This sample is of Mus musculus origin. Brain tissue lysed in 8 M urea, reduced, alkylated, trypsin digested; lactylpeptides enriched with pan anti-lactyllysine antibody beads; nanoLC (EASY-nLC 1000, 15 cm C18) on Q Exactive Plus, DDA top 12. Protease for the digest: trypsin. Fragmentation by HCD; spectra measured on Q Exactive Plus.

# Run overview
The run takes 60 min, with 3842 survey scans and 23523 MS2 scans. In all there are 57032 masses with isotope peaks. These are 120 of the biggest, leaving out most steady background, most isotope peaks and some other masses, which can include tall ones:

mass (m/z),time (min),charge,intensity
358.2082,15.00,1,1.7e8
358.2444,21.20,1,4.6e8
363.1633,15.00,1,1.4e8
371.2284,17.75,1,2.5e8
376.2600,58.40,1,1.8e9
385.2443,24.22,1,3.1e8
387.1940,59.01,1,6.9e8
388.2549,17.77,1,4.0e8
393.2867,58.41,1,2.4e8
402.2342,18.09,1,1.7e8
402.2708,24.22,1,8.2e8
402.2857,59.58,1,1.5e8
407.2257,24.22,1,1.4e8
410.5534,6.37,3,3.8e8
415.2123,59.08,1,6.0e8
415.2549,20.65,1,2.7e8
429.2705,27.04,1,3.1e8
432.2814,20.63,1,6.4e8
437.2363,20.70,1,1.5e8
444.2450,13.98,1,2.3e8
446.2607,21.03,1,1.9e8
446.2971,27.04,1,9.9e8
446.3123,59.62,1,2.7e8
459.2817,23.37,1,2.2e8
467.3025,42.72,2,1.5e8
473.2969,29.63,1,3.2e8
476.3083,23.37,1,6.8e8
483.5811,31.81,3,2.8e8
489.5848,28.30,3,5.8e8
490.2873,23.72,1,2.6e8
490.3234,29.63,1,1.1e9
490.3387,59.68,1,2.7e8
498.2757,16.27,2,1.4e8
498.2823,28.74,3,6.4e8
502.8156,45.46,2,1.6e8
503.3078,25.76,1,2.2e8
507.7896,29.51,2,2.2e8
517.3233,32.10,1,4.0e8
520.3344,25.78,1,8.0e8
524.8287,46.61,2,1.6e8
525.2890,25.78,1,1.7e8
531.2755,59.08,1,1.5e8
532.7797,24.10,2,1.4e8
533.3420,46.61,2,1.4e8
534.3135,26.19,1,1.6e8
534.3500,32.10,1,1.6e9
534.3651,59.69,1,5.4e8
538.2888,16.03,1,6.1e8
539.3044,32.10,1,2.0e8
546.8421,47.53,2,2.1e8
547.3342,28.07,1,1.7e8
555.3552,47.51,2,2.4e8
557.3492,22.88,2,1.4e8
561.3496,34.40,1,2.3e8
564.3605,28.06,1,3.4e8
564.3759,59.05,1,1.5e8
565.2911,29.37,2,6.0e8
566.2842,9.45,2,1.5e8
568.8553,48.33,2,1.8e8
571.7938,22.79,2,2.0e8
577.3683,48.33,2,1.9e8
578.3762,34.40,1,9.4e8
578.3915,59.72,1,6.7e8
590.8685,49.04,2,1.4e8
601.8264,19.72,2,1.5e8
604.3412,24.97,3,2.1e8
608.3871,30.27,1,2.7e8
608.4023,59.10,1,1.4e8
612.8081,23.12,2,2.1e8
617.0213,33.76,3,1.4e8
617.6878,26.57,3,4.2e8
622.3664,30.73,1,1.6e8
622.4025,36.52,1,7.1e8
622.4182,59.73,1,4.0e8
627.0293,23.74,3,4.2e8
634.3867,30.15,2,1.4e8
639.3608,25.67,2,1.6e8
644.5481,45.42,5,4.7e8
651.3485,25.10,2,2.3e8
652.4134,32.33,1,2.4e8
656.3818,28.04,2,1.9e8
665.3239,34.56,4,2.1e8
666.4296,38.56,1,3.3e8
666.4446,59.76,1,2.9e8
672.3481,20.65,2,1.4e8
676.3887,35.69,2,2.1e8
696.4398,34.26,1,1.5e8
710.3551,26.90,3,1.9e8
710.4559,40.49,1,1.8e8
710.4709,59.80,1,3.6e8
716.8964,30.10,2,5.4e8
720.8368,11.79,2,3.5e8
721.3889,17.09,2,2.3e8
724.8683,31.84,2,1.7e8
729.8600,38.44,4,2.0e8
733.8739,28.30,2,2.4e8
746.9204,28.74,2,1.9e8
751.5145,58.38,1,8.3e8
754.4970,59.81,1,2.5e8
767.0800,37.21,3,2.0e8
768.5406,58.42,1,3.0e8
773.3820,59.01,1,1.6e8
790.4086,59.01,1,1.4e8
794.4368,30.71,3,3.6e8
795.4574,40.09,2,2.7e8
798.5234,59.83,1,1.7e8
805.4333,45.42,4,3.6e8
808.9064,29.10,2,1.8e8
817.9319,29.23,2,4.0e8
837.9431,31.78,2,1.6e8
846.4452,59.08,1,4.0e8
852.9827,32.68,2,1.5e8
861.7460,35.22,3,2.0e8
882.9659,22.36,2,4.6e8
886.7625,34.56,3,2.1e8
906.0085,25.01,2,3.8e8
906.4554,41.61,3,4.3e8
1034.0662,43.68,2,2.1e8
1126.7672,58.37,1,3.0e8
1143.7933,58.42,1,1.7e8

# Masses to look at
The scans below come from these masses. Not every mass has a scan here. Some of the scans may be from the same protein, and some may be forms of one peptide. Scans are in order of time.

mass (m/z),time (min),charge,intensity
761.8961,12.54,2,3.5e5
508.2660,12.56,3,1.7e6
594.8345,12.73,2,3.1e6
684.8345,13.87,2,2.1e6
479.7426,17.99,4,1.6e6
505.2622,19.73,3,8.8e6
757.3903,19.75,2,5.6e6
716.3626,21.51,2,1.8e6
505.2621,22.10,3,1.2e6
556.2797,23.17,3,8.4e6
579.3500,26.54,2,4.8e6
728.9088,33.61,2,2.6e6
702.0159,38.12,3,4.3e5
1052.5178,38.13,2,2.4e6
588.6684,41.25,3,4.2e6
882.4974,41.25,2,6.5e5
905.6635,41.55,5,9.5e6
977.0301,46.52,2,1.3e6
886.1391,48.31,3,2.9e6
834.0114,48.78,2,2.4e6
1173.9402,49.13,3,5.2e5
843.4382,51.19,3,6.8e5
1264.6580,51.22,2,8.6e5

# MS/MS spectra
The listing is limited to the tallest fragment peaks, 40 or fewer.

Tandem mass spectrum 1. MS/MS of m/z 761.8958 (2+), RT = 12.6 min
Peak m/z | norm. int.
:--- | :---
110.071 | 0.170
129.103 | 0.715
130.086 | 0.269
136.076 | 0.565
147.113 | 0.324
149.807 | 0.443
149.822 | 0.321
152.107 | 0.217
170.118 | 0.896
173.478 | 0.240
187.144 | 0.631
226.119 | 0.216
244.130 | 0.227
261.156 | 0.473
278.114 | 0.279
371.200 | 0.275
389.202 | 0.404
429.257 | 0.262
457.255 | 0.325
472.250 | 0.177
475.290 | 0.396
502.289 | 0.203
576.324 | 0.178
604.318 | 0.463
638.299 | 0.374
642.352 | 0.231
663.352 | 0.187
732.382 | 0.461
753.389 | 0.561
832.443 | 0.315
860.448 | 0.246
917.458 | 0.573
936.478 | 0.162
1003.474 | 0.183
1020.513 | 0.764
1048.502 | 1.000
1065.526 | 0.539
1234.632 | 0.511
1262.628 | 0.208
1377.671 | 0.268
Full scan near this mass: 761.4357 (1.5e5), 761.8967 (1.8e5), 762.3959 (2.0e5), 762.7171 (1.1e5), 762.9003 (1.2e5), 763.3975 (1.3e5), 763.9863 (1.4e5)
Identified fragments: 147.113 = y(1) +K, 261.156 = y(2) +N, 475.290 = y(3) +K[hydroxyisobutyryl], 663.352 = y(5) +GM, 457.255 = b(4), 604.318 = b(5) +F, 732.382 = b(6) +Q, 860.448 = b(7) +Q, 917.458 = b(8) +G, 1048.502 = b(9) +M, 1262.628 = b(10) +K[hydroxyisobutyryl], 129.103 = y(1)-18, 130.086 = y(1)-17, 244.130 = y(2)-17, 1234.632 = y(10)-18, 429.257 = a(4), 576.324 = a(5), 832.443 = a(7), 1020.513 = a(9), 753.389 = parent-17^2
Candidates, best first:
1. RNSVFQQGMK[hydroxyisobutyryl]NK (probable)
From: Sodium/potassium-transporting ATPase subunit alpha-3 (Atp1a3, Q6PIC6) (or a close relative)

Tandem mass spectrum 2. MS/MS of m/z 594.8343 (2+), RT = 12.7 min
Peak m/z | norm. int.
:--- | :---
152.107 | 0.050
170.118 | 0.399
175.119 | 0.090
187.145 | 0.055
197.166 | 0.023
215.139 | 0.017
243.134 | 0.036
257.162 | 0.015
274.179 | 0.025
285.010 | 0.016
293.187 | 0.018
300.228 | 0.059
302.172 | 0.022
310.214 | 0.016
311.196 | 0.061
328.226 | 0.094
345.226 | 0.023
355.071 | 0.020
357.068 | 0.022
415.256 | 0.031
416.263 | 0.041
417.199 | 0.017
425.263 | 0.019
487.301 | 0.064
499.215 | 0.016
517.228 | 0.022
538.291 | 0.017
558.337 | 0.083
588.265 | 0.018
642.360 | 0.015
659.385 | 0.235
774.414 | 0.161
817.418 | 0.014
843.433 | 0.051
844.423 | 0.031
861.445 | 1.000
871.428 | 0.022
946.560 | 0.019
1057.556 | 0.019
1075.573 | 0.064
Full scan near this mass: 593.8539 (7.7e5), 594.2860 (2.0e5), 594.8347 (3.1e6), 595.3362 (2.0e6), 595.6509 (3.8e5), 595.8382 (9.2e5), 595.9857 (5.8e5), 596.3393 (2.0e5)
Identified fragments: 175.119 = y(1) +R, 345.226 = y(3) +AV, 416.263 = y(4) +A, 487.301 = y(5) +A, 558.337 = y(6) +A, 659.385 = y(7) +T, 774.414 = y(8) +D, 861.445 = y(9) +S, 1075.573 = y(10) +K[hydroxyisobutyryl], 538.291 = y(10)^2, 328.226 = b(2) +LK[hydroxyisobutyryl], 415.256 = b(3) +S, 257.162 = y(2)-17, 642.360 = y(7)-17, 843.433 = y(9)-18, 844.423 = y(9)-17, 310.214 = b(2)-18, 311.196 = b(2)-17, 300.228 = a(2), 274.179 = int(K[hydroxyisobutyryl]S-28), 302.172 = int(K[hydroxyisobutyryl]S), 417.199 = int(K[hydroxyisobutyryl]SD)
Candidates, best first:
1. LK[hydroxyisobutyryl]SDTAAAAVR (probable)
From: Ubiquitin-like modifier-activating enzyme 1 (Uba1, Q02053)

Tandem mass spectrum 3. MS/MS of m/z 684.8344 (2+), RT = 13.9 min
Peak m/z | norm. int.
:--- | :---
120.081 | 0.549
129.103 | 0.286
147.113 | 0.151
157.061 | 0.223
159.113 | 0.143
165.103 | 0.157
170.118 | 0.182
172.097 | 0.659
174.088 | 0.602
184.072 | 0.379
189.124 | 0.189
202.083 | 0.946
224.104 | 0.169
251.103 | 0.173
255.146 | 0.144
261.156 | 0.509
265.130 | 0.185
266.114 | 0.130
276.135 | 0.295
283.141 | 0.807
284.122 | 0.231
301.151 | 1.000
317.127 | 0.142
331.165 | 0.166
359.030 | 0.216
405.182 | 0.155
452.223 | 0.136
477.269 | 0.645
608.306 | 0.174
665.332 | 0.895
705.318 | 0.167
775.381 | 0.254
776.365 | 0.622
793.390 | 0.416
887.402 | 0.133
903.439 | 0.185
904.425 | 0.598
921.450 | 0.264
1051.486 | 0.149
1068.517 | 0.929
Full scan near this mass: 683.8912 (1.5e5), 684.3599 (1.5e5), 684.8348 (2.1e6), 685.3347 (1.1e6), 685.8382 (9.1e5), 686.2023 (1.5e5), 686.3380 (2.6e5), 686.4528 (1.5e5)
Identified fragments: 147.113 = y(1) +K, 261.156 = y(2) +N, 608.306 = y(4) +M[Oxidation]K[Lactyl], 665.332 = y(5) +G, 793.390 = y(6) +Q, 921.450 = y(7) +Q, 1068.517 = y(8) +F, 202.083 = b(2) +NS, 301.151 = b(3) +V, 129.103 = y(1)-18, 776.365 = y(6)-17, 904.425 = y(7)-17, 1051.486 = y(8)-17, 184.072 = b(2)-18, 283.141 = b(3)-18, 284.122 = b(3)-17, 174.088 = a(2), 276.135 = int(FQ), 405.182 = int(GM[Oxidation]K[Lactyl]), 120.081 = Imm-F
Candidates, best first:
1. NSVFQQGM[Oxidation]K[Lactyl]NK (probable)
From: Sodium/potassium-transporting ATPase subunit alpha-3 (Atp1a3, Q6PIC6) (or a close relative)

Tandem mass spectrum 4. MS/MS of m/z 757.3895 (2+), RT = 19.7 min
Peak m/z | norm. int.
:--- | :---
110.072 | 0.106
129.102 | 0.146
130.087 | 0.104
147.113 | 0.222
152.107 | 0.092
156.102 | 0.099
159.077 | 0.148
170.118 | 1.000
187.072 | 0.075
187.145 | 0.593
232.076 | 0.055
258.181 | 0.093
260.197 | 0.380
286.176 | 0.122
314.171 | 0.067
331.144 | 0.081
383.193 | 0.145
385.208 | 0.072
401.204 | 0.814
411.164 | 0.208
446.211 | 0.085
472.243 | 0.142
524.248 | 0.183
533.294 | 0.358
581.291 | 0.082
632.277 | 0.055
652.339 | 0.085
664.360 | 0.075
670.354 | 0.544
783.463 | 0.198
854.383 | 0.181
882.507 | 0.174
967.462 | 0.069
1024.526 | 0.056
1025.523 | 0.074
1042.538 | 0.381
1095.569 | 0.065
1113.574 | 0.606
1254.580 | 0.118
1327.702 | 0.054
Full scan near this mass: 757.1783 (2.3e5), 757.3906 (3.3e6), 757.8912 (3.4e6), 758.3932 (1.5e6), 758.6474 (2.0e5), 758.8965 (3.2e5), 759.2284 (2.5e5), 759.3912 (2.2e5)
Identified fragments: 147.113 = y(1) +K, 260.197 = y(2) +L, 533.294 = y(5) +GTD, 670.354 = y(6) +H, 882.507 = y(8) +VI, 1042.538 = y(9) +C[Carbamidomethyl], 1113.574 = y(10) +A, 1327.702 = y(11) +K[hydroxyisobutyryl], 664.360 = y(11)^2, 187.072 = b(2) +DA, 401.204 = b(3) +K[hydroxyisobutyryl], 472.243 = b(4) +A, 632.277 = b(5) +C[Carbamidomethyl], 1254.580 = b(11), 129.102 = y(1)-18, 130.087 = y(1)-17, 652.339 = y(6)-18, 1024.526 = y(9)-18, 1095.569 = y(10)-18, 383.193 = b(3)-18, 159.077 = a(2), 232.076 = int(AC[Carbamidomethyl]), 258.181 = int(AK[hydroxyisobutyryl]-28), 286.176 = int(AK[hydroxyisobutyryl]), 331.144 = int(AC[Carbamidomethyl]V), 411.164 = int(HGTD), 446.211 = int(K[hydroxyisobutyryl]AC[Carbamidomethyl]), 110.072 = Imm-H
Candidates, best first:
1. DAK[hydroxyisobutyryl]AC[Carbamidomethyl]VIHGTDLK (probable)
From: Sodium/potassium-transporting ATPase subunit alpha-3 (Atp1a3, Q6PIC6)

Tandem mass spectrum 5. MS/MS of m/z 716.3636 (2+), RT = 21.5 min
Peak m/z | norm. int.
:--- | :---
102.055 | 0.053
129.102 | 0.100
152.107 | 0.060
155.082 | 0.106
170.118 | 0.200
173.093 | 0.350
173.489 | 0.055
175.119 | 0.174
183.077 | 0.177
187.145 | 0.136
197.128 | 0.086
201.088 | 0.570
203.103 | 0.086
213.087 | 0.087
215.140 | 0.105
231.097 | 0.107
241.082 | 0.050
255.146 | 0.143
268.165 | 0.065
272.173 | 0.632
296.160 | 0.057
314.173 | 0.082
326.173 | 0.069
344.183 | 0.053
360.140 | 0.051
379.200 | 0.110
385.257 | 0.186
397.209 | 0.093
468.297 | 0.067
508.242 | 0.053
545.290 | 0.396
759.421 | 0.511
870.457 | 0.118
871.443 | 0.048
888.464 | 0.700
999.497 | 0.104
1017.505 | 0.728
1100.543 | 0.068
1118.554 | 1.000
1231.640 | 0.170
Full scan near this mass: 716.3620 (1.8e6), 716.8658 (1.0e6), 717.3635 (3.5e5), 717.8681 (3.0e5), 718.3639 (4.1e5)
Identified fragments: 175.119 = y(1) +R, 272.173 = y(2) +P, 385.257 = y(3) +L, 545.290 = y(4) +C[Carbamidomethyl], 759.421 = y(5) +K[hydroxyisobutyryl], 888.464 = y(6) +E, 1017.505 = y(7) +E, 1118.554 = y(8) +T, 1231.640 = y(9) +L, 201.088 = b(2) +EA, 314.173 = b(3) +L, 255.146 = y(2)-17, 870.457 = y(6)-18, 871.443 = y(6)-17, 999.497 = y(7)-18, 1100.543 = y(8)-18, 183.077 = b(2)-18, 296.160 = b(3)-18, 397.209 = b(4)-18, 102.055 = a(1), 173.093 = a(2), 187.145 = int(LT-28), 197.128 = int(LT-18), 203.103 = int(TE-28), 213.087 = int(TE-18), 215.140 = int(LT), 231.097 = int(TE), 326.173 = int(EK[hydroxyisobutyryl]-18), 344.183 = int(EK[hydroxyisobutyryl]), 360.140 = int(TEE)
Candidates, best first:
1. EALTEEK[hydroxyisobutyryl]C[Carbamidomethyl]LPR (probable)
From: Ubiquitin-like modifier-activating enzyme 1 (Uba1, Q02053)

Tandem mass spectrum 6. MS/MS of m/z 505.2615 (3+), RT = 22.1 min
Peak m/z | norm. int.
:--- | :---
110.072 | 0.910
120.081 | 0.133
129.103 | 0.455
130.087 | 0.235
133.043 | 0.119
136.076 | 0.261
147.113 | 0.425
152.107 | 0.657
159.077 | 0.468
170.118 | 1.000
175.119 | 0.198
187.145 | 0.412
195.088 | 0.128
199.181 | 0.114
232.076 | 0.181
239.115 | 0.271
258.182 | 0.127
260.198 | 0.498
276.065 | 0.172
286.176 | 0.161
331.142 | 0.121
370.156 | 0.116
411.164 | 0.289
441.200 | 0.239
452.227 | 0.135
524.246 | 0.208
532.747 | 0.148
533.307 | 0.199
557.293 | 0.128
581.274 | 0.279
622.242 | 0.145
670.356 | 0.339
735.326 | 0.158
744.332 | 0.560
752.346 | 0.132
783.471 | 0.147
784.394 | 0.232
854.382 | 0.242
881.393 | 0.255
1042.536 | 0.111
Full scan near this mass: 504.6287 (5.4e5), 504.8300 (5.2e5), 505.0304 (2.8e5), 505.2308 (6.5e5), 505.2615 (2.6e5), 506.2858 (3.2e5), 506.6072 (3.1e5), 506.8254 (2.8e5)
Identified fragments: 147.113 = y(1) +K, 260.198 = y(2) +L, 670.356 = y(6), 1042.536 = y(9) +C[Carbamidomethyl]VI, 557.293 = y(10)^2 +A, 129.103 = y(1)-18, 130.087 = y(1)-17, 159.077 = a(2), 331.142 = int(AC[Carbamidomethyl]V), 411.164 = int(HGTD), 110.072 = Imm-H, 133.043 = Imm-C(cam)
Candidates, best first:
1. DAK[hydroxyisobutyryl]AC[Carbamidomethyl]VIHGTDLK (uncertain)
From: Sodium/potassium-transporting ATPase subunit alpha-3 (Atp1a3, Q6PIC6), if the peptide is right

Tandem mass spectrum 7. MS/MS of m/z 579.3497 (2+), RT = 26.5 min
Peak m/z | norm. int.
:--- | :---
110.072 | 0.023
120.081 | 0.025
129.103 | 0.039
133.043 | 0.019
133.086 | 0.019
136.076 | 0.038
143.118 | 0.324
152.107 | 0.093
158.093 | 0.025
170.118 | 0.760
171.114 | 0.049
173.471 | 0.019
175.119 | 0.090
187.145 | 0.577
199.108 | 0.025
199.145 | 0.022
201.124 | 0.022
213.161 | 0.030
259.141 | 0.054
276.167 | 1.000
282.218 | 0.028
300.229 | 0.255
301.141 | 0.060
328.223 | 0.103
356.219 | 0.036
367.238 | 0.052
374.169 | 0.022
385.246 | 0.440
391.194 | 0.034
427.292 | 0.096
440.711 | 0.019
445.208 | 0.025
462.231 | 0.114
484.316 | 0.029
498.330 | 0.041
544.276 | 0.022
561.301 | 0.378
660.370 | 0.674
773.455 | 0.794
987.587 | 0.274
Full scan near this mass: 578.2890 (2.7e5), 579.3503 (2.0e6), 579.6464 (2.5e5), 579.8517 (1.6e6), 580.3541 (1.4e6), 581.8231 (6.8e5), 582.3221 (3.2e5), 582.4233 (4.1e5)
Identified fragments: 175.119 = y(1) +R, 276.167 = y(2) +T, 391.194 = y(3) +D, 462.231 = y(4) +A, 561.301 = y(5) +V, 660.370 = y(6) +V, 773.455 = y(7) +L, 987.587 = y(8) +K[hydroxyisobutyryl], 171.114 = b(2) +GI, 385.246 = b(3) +K[hydroxyisobutyryl], 498.330 = b(4) +L, 158.093 = y(1)-17, 259.141 = y(2)-17, 374.169 = y(3)-17, 445.208 = y(4)-17, 544.276 = y(5)-17, 367.238 = b(3)-18, 143.118 = a(2), 199.145 = int(VV), 213.161 = int(LV), 300.229 = int(IK[hydroxyisobutyryl]-28), 328.223 = int(IK[hydroxyisobutyryl]), 427.292 = int(K[hydroxyisobutyryl]LV)
Candidates, best first:
1. GIK[hydroxyisobutyryl]LVVADTR (probable)
From: Ubiquitin-like modifier-activating enzyme 1 (Uba1, Q02053) (or a close relative)

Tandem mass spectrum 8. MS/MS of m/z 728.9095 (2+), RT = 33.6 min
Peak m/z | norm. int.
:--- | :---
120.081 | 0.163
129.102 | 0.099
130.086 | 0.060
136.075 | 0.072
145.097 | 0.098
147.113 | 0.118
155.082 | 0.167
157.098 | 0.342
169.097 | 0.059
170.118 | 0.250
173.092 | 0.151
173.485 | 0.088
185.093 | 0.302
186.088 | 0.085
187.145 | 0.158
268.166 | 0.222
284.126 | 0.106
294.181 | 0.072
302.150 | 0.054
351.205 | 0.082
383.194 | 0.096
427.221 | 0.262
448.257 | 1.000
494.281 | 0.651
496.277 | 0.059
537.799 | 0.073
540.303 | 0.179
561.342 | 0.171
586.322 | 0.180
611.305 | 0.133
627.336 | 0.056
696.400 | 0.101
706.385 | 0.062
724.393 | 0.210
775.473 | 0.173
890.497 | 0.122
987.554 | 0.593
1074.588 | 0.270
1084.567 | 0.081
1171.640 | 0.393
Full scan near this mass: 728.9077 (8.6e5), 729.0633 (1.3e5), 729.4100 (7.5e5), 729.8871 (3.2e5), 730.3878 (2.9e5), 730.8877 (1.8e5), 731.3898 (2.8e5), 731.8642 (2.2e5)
Identified fragments: 147.113 = y(1) +K, 294.181 = y(2) +F, 351.205 = y(3) +G, 448.257 = y(4) +P, 561.342 = y(5) +L, 775.473 = y(6) +K[hydroxyisobutyryl], 890.497 = y(7) +D, 987.554 = y(8) +P, 494.281 = y(8)^2, 1074.588 = y(9) +S, 537.799 = y(9)^2, 1171.640 = y(10) +P, 586.322 = y(10)^2, 173.092 = b(2) +AT, 129.102 = y(1)-18, 130.086 = y(1)-17, 155.082 = b(2)-18, 268.166 = b(3)-18, 496.277 = b(9)-18^2, 145.097 = a(2), 157.098 = int(PS-28), 185.093 = int(PS), 302.150 = int(PGF), 427.221 = int(PDK[hydroxyisobutyryl]), 540.303 = int(PDK[hydroxyisobutyryl]L), 611.305 = int(PSPDK[hydroxyisobutyryl]), 724.393 = int(PSPDK[hydroxyisobutyryl]L), 120.081 = Imm-F
Candidates, best first:
1. ATLPSPDK[hydroxyisobutyryl]LPGFK (probable)
From: Ubiquitin-like modifier-activating enzyme 1 (Uba1, Q02053)

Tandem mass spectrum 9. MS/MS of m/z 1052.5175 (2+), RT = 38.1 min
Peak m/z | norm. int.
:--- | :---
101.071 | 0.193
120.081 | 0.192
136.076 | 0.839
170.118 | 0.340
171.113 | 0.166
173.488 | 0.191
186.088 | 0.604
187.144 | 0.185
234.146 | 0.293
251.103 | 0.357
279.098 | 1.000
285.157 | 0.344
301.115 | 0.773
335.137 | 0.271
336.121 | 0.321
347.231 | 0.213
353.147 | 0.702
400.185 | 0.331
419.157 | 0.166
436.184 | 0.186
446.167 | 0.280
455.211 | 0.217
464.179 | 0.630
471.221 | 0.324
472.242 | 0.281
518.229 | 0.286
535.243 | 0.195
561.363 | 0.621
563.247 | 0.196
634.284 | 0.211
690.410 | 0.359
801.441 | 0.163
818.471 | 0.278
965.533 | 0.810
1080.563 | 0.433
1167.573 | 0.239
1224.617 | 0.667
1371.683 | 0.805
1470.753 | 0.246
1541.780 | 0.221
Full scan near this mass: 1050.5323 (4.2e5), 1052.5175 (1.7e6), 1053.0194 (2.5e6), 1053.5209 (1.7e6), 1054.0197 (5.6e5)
Identified fragments: 234.146 = y(2) +SK, 347.231 = y(3) +L, 561.363 = y(4) +K[hydroxyisobutyryl], 690.410 = y(5) +E, 818.471 = y(6) +Q, 965.533 = y(7) +F, 1080.563 = y(8) +D, 1224.617 = y(10) +GS, 1371.683 = y(11) +F, 1470.753 = y(12) +V, 1541.780 = y(13) +A, 279.098 = b(2) +YD, 336.121 = b(3) +G, 464.179 = b(4) +Q, 563.247 = b(5) +V, 634.284 = b(6) +A, 801.441 = y(6)-17, 446.167 = b(4)-18, 251.103 = a(2), 436.184 = a(4), 171.113 = int(VA), 186.088 = int(GQ), 285.157 = int(GQV), 301.115 = int(DGQ), 400.185 = int(DGQV), 472.242 = int(QEK[hydroxyisobutyryl]), 101.071 = Imm-Q, 120.081 = Imm-F, 136.076 = Imm-Y
Candidates, best first:
1. YDGQVAVFGSDFQEK[hydroxyisobutyryl]LSK (probable)
From: Ubiquitin-like modifier-activating enzyme 1 (Uba1, Q02053)

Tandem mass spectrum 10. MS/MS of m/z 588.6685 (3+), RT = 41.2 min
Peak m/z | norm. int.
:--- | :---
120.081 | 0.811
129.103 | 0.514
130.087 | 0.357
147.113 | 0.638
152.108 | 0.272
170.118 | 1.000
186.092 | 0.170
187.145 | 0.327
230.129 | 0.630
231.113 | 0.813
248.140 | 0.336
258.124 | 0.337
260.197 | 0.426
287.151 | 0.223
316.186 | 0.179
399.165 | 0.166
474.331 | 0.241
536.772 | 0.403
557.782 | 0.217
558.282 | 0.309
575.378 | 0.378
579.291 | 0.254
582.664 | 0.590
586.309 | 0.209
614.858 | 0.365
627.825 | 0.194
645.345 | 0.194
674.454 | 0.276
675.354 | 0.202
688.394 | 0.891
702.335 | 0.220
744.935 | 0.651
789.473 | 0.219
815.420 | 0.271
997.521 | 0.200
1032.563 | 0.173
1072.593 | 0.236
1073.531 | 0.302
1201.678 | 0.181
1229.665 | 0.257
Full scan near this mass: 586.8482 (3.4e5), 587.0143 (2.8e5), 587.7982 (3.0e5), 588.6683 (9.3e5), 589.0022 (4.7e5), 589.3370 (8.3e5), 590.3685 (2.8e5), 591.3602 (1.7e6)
Identified fragments: 147.113 = y(1) +K, 260.197 = y(2) +L, 474.331 = y(3) +K[hydroxyisobutyryl], 575.378 = y(4) +T, 674.454 = y(5) +V, 789.473 = y(6) +D, 614.858 = y(9)^2 +RPW, 688.394 = y(10)^2 +F, 744.935 = y(11)^2 +L, 129.103 = y(1)-18, 130.087 = y(1)-17, 258.124 = b(2)-18, 1073.531 = b(8)-17, 536.772 = b(8)-18^2, 586.309 = b(9)-18^2, 248.140 = a(2), 582.664 = parent-18^3, 316.186 = int(TK[hydroxyisobutyryl]), 399.165 = int(PWD), 120.081 = Imm-F
Candidates, best first:
1. QFLFRPWDVTK[hydroxyisobutyryl]LK (probable)
From: Ubiquitin-like modifier-activating enzyme 1 (Uba1, Q02053)

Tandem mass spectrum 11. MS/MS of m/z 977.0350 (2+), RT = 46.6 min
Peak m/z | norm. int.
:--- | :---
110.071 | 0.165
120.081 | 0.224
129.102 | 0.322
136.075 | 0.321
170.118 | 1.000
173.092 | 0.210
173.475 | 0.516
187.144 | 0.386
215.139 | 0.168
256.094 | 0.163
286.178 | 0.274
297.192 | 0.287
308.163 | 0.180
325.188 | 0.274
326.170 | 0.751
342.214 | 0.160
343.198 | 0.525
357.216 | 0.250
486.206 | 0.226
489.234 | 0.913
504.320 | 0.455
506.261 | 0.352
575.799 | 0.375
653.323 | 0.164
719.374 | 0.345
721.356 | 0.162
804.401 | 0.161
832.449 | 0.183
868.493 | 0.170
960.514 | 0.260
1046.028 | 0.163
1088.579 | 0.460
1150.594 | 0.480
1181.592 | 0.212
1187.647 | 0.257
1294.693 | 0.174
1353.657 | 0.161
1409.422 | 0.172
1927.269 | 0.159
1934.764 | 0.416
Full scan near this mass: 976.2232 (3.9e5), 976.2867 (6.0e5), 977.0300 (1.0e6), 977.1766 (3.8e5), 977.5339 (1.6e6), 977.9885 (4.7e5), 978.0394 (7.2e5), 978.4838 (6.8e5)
Identified fragments: 719.374 = y(6), 832.449 = y(7) +I, 960.514 = y(9) +GA, 1088.579 = y(11) +GA, 1187.647 = y(12) +V, 343.198 = b(2) +QK[hydroxyisobutyryl], 506.261 = b(3) +Y, 653.323 = b(4) +F, 129.102 = y(1)-18, 325.188 = b(2)-18, 326.170 = b(2)-17, 489.234 = b(3)-17, 120.081 = Imm-F, 136.075 = Imm-Y
Candidates, best first:
1. QK[hydroxyisobutyryl]YFLVGAGAIGC[Carbamidomethyl]ELLK (favoured)
From: Ubiquitin-like modifier-activating enzyme 1 (Uba1, Q02053) (or a close relative), if the peptide is right

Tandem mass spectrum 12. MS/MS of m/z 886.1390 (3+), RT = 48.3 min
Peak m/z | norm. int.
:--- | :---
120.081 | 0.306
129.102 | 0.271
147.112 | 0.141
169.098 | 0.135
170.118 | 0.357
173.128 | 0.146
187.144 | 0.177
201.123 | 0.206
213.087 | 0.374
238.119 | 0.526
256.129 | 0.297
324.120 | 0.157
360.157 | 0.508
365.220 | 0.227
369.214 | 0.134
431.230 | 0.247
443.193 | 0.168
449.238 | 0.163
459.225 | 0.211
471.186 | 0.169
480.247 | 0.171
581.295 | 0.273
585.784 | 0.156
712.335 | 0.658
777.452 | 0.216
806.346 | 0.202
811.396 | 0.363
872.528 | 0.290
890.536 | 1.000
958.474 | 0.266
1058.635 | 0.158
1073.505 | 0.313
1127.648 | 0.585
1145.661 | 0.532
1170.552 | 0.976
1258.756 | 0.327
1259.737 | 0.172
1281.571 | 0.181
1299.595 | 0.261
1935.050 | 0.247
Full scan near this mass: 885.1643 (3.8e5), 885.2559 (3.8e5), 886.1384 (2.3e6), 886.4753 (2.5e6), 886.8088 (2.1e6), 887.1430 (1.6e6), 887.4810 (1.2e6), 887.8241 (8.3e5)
Identified fragments: 147.112 = y(1) +K, 365.220 = y(3) +FA, 480.247 = y(4) +D, 581.295 = y(5) +T, 712.335 = y(6) +M, 811.396 = y(7) +V, 958.474 = y(8) +F, 1073.505 = y(9) +D, 1170.552 = y(10) +P, 585.784 = y(10)^2, 1299.595 = y(11) +E, 777.452 = b(6), 890.536 = b(7) +L, 1058.635 = b(9) +PA, 1145.661 = b(10) +S, 1258.756 = b(11) +L, 129.102 = y(1)-18, 201.123 = y(2)-17, 872.528 = b(7)-18, 1127.648 = b(10)-18, 169.098 = int(PA), 213.087 = int(PD), 238.119 = int(PAS-18), 256.129 = int(PAS), 360.157 = int(PDF), 369.214 = int(SLPA), 431.230 = int(SFK[hydroxyisobutyryl]-18), 449.238 = int(SFK[hydroxyisobutyryl]), 459.225 = int(PDFV), 120.081 = Imm-F
Candidates, best first:
1. KISFK[hydroxyisobutyryl]SLPASLVEPDFVMTDFAK (favoured)
2. K[hydroxyisobutyryl]ISFKSLPASLVEPDFVMTDFAK (outside chance)
Positional isomers that this scan does not fully resolve.
From: Ubiquitin-like modifier-activating enzyme 1 (Uba1, Q02053)

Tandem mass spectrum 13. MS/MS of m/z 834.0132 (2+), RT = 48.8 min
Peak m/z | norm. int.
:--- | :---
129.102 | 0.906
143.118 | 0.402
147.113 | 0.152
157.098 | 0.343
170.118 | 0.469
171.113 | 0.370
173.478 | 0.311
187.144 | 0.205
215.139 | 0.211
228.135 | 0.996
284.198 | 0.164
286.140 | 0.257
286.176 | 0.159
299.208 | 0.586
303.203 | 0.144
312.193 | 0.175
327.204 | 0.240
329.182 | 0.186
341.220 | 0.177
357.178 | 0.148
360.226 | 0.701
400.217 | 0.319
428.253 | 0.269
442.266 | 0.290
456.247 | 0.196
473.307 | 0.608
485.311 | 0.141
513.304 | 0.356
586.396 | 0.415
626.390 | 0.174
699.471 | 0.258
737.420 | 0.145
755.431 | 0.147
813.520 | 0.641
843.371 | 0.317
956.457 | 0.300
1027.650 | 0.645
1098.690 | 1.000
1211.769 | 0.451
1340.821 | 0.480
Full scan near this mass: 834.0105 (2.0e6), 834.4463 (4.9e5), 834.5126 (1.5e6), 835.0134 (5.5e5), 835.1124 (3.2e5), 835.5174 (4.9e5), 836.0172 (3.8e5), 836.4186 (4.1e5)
Identified fragments: 147.113 = y(1) +K, 303.203 = y(3) +GV, 360.226 = y(4) +G, 473.307 = y(5) +L, 586.396 = y(6) +I, 699.471 = y(7) +I, 813.520 = y(8) +N, 1027.650 = y(9) +K[hydroxyisobutyryl], 1098.690 = y(10) +A, 1211.769 = y(11) +I, 1340.821 = y(12) +E, 171.113 = b(2) +GL, 228.135 = b(3) +G, 327.204 = b(4) +V, 456.247 = b(5) +E, 129.102 = y(1)-18, 286.176 = y(3)-17, 143.118 = a(2), 299.208 = a(4), 428.253 = a(5), 157.098 = int(GV), 284.198 = int(ILG), 286.140 = int(GVE), 329.182 = int(K[hydroxyisobutyryl]N), 341.220 = int(NII), 400.217 = int(AK[hydroxyisobutyryl]N), 442.266 = int(K[hydroxyisobutyryl]NI), 513.304 = int(IAK[hydroxyisobutyryl]N)
Candidates, best first:
1. GLGVEIAK[hydroxyisobutyryl]NIILGGVK (probable)
From: Ubiquitin-like modifier-activating enzyme 1 (Uba1, Q02053) (or a close relative)

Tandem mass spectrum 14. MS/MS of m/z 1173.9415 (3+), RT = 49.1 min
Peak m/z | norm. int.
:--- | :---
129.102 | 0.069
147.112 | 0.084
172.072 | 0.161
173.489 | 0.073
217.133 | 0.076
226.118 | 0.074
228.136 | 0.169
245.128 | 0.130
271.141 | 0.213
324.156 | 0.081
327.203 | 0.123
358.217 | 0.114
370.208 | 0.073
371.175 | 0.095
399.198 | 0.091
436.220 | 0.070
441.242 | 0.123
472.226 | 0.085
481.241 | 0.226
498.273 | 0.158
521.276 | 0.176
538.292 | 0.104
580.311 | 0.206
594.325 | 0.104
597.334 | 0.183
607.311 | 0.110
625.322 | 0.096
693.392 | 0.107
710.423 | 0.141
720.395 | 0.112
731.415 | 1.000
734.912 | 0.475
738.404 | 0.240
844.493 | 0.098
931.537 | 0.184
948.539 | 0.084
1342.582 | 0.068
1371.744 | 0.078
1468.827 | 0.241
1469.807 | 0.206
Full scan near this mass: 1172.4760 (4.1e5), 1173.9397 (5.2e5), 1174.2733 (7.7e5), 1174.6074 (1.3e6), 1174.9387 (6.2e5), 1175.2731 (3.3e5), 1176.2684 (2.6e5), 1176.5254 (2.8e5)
Identified fragments: 147.112 = y(1) +K, 521.276 = y(4) +C[Carbamidomethyl]TL, 731.415 = y(6) +PI, 844.493 = y(7) +I, 931.537 = y(8) +S, 1371.744 = y(11) +PEK[hydroxyisobutyryl], 1468.827 = y(12) +P, 734.912 = y(12)^2, 172.072 = b(2) +GN, 271.141 = b(3) +V, 399.198 = b(4) +Q, 498.273 = b(5) +V, 597.334 = b(6) +V, 710.423 = b(7) +I, 129.102 = y(1)-18, 481.241 = b(5)-17, 580.311 = b(6)-17, 693.392 = b(7)-17, 217.133 = int(PF-28), 228.136 = int(VQ), 245.128 = int(PF), 324.156 = int(PPE), 327.203 = int(VQV), 371.175 = int(PIC[Carbamidomethyl]), 472.226 = int(PIC[Carbamidomethyl]T), 538.292 = int(PPEK[hydroxyisobutyryl]), 625.322 = int(PPEK[hydroxyisobutyryl]S), 738.404 = int(PPEK[hydroxyisobutyryl]SI)
Candidates, best first:
1. GNVQVVIPFLTESYSSSQDPPEK[hydroxyisobutyryl]SIPIC[Carbamidomethyl]TLK (uncertain)
From: Ubiquitin-like modifier-activating enzyme 1 (Uba1, Q02053), if the peptide is right

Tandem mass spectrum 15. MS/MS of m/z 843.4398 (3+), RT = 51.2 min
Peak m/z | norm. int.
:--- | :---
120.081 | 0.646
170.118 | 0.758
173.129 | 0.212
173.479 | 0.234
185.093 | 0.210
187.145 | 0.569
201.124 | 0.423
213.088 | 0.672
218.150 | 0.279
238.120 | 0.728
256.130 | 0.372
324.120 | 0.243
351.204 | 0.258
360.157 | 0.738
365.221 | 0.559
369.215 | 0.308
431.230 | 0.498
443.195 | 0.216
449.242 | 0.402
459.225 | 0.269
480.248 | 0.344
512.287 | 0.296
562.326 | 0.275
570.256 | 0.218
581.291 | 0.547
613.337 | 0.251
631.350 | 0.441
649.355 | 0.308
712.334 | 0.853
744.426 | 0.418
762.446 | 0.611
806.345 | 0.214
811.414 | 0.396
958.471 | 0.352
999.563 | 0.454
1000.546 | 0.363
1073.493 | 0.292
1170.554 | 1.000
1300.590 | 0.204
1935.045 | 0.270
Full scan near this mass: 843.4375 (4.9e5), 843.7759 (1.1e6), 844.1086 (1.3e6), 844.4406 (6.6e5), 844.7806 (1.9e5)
Identified fragments: 218.150 = y(2) +AK, 365.221 = y(3) +F, 480.248 = y(4) +D, 581.291 = y(5) +T, 712.334 = y(6) +M, 811.414 = y(7) +V, 958.471 = y(8) +F, 1073.493 = y(9) +D, 1170.554 = y(10) +P, 201.124 = b(2) +IS, 562.326 = b(4) +FK[hydroxyisobutyryl], 649.355 = b(5) +S, 762.446 = b(6) +L, 631.350 = b(5)-18, 744.426 = b(6)-18, 999.563 = b(9)-18, 1000.546 = b(9)-17, 173.129 = a(2), 185.093 = int(PD-28), 213.088 = int(PD), 238.120 = int(PAS-18), 256.130 = int(PAS), 360.157 = int(PDF), 369.215 = int(SLPA), 431.230 = int(SFK[hydroxyisobutyryl]-18), 449.242 = int(SFK[hydroxyisobutyryl]), 459.225 = int(PDFV), 120.081 = Imm-F
Candidates, best first:
1. ISFK[hydroxyisobutyryl]SLPASLVEPDFVMTDFAK (probable)
From: Ubiquitin-like modifier-activating enzyme 1 (Uba1, Q02053)

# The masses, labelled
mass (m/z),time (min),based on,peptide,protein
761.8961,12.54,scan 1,RNSVFQQGMK[hydroxyisobutyryl]NK,Atp1a3 (or a close relative)
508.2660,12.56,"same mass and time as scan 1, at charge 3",RNSVFQQGMK[hydroxyisobutyryl]NK,Atp1a3 (or a close relative)
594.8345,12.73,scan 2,LK[hydroxyisobutyryl]SDTAAAAVR,Uba1
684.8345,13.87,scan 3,NSVFQQGM[Oxidation]K[Lactyl]NK,Atp1a3 (or a close relative)
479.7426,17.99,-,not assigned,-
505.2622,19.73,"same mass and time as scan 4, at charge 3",DAK[hydroxyisobutyryl]AC[Carbamidomethyl]VIHGTDLK,Atp1a3
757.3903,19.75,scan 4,DAK[hydroxyisobutyryl]AC[Carbamidomethyl]VIHGTDLK,Atp1a3
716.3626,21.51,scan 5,EALTEEK[hydroxyisobutyryl]C[Carbamidomethyl]LPR,Uba1
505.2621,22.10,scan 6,DAK[hydroxyisobutyryl]AC[Carbamidomethyl]VIHGTDLK (only a guess),"Atp1a3, if the peptide is right"
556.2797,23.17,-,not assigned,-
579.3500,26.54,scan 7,GIK[hydroxyisobutyryl]LVVADTR,Uba1 (or a close relative)
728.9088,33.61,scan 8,ATLPSPDK[hydroxyisobutyryl]LPGFK,Uba1
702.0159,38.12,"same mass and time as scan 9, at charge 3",YDGQVAVFGSDFQEK[hydroxyisobutyryl]LSK,Uba1
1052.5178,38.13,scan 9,YDGQVAVFGSDFQEK[hydroxyisobutyryl]LSK,Uba1
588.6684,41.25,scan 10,QFLFRPWDVTK[hydroxyisobutyryl]LK,Uba1
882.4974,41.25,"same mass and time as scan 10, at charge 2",QFLFRPWDVTK[hydroxyisobutyryl]LK,Uba1
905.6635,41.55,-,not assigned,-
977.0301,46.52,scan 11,QK[hydroxyisobutyryl]YFLVGAGAIGC[Carbamidomethyl]ELLK (uncertain),"Uba1 (or a close relative), if the peptide is right"
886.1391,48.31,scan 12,KISFK[hydroxyisobutyryl]SLPASLVEPDFVMTDFAK (site uncertain),Uba1
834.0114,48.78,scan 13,GLGVEIAK[hydroxyisobutyryl]NIILGGVK,Uba1 (or a close relative)
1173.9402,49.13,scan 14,GNVQVVIPFLTESYSSSQDPPEK[hydroxyisobutyryl]SIPIC[Carbamidomethyl]TLK (only a guess),"Uba1, if the peptide is right"
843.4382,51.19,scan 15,ISFK[hydroxyisobutyryl]SLPASLVEPDFVMTDFAK,Uba1
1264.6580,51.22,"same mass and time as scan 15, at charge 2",ISFK[hydroxyisobutyryl]SLPASLVEPDFVMTDFAK,Uba1

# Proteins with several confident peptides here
- Scans 1, 3 and 4: 3 peptides of Sodium/potassium-transporting ATPase subunit alpha-3 (Atp1a3, Q6PIC6). These scans cover residues 649-661 and 931-942 of its 1013 residues. 2 of the peptides could also come from a close relative. Scan 6 may belong here too.
- Scans 2, 5, 7, 8, 9, 10, 12, 13 and 15: 9 peptides of Ubiquitin-like modifier-activating enzyme 1 (Uba1, Q02053). These scans cover residues 82-97, 183-192, 300-322, 437-447, 451-468, 516-537 and 831-843 of its 1058 residues. 2 of the peptides could also come from a close relative. Scans 11 and 14 may belong here too.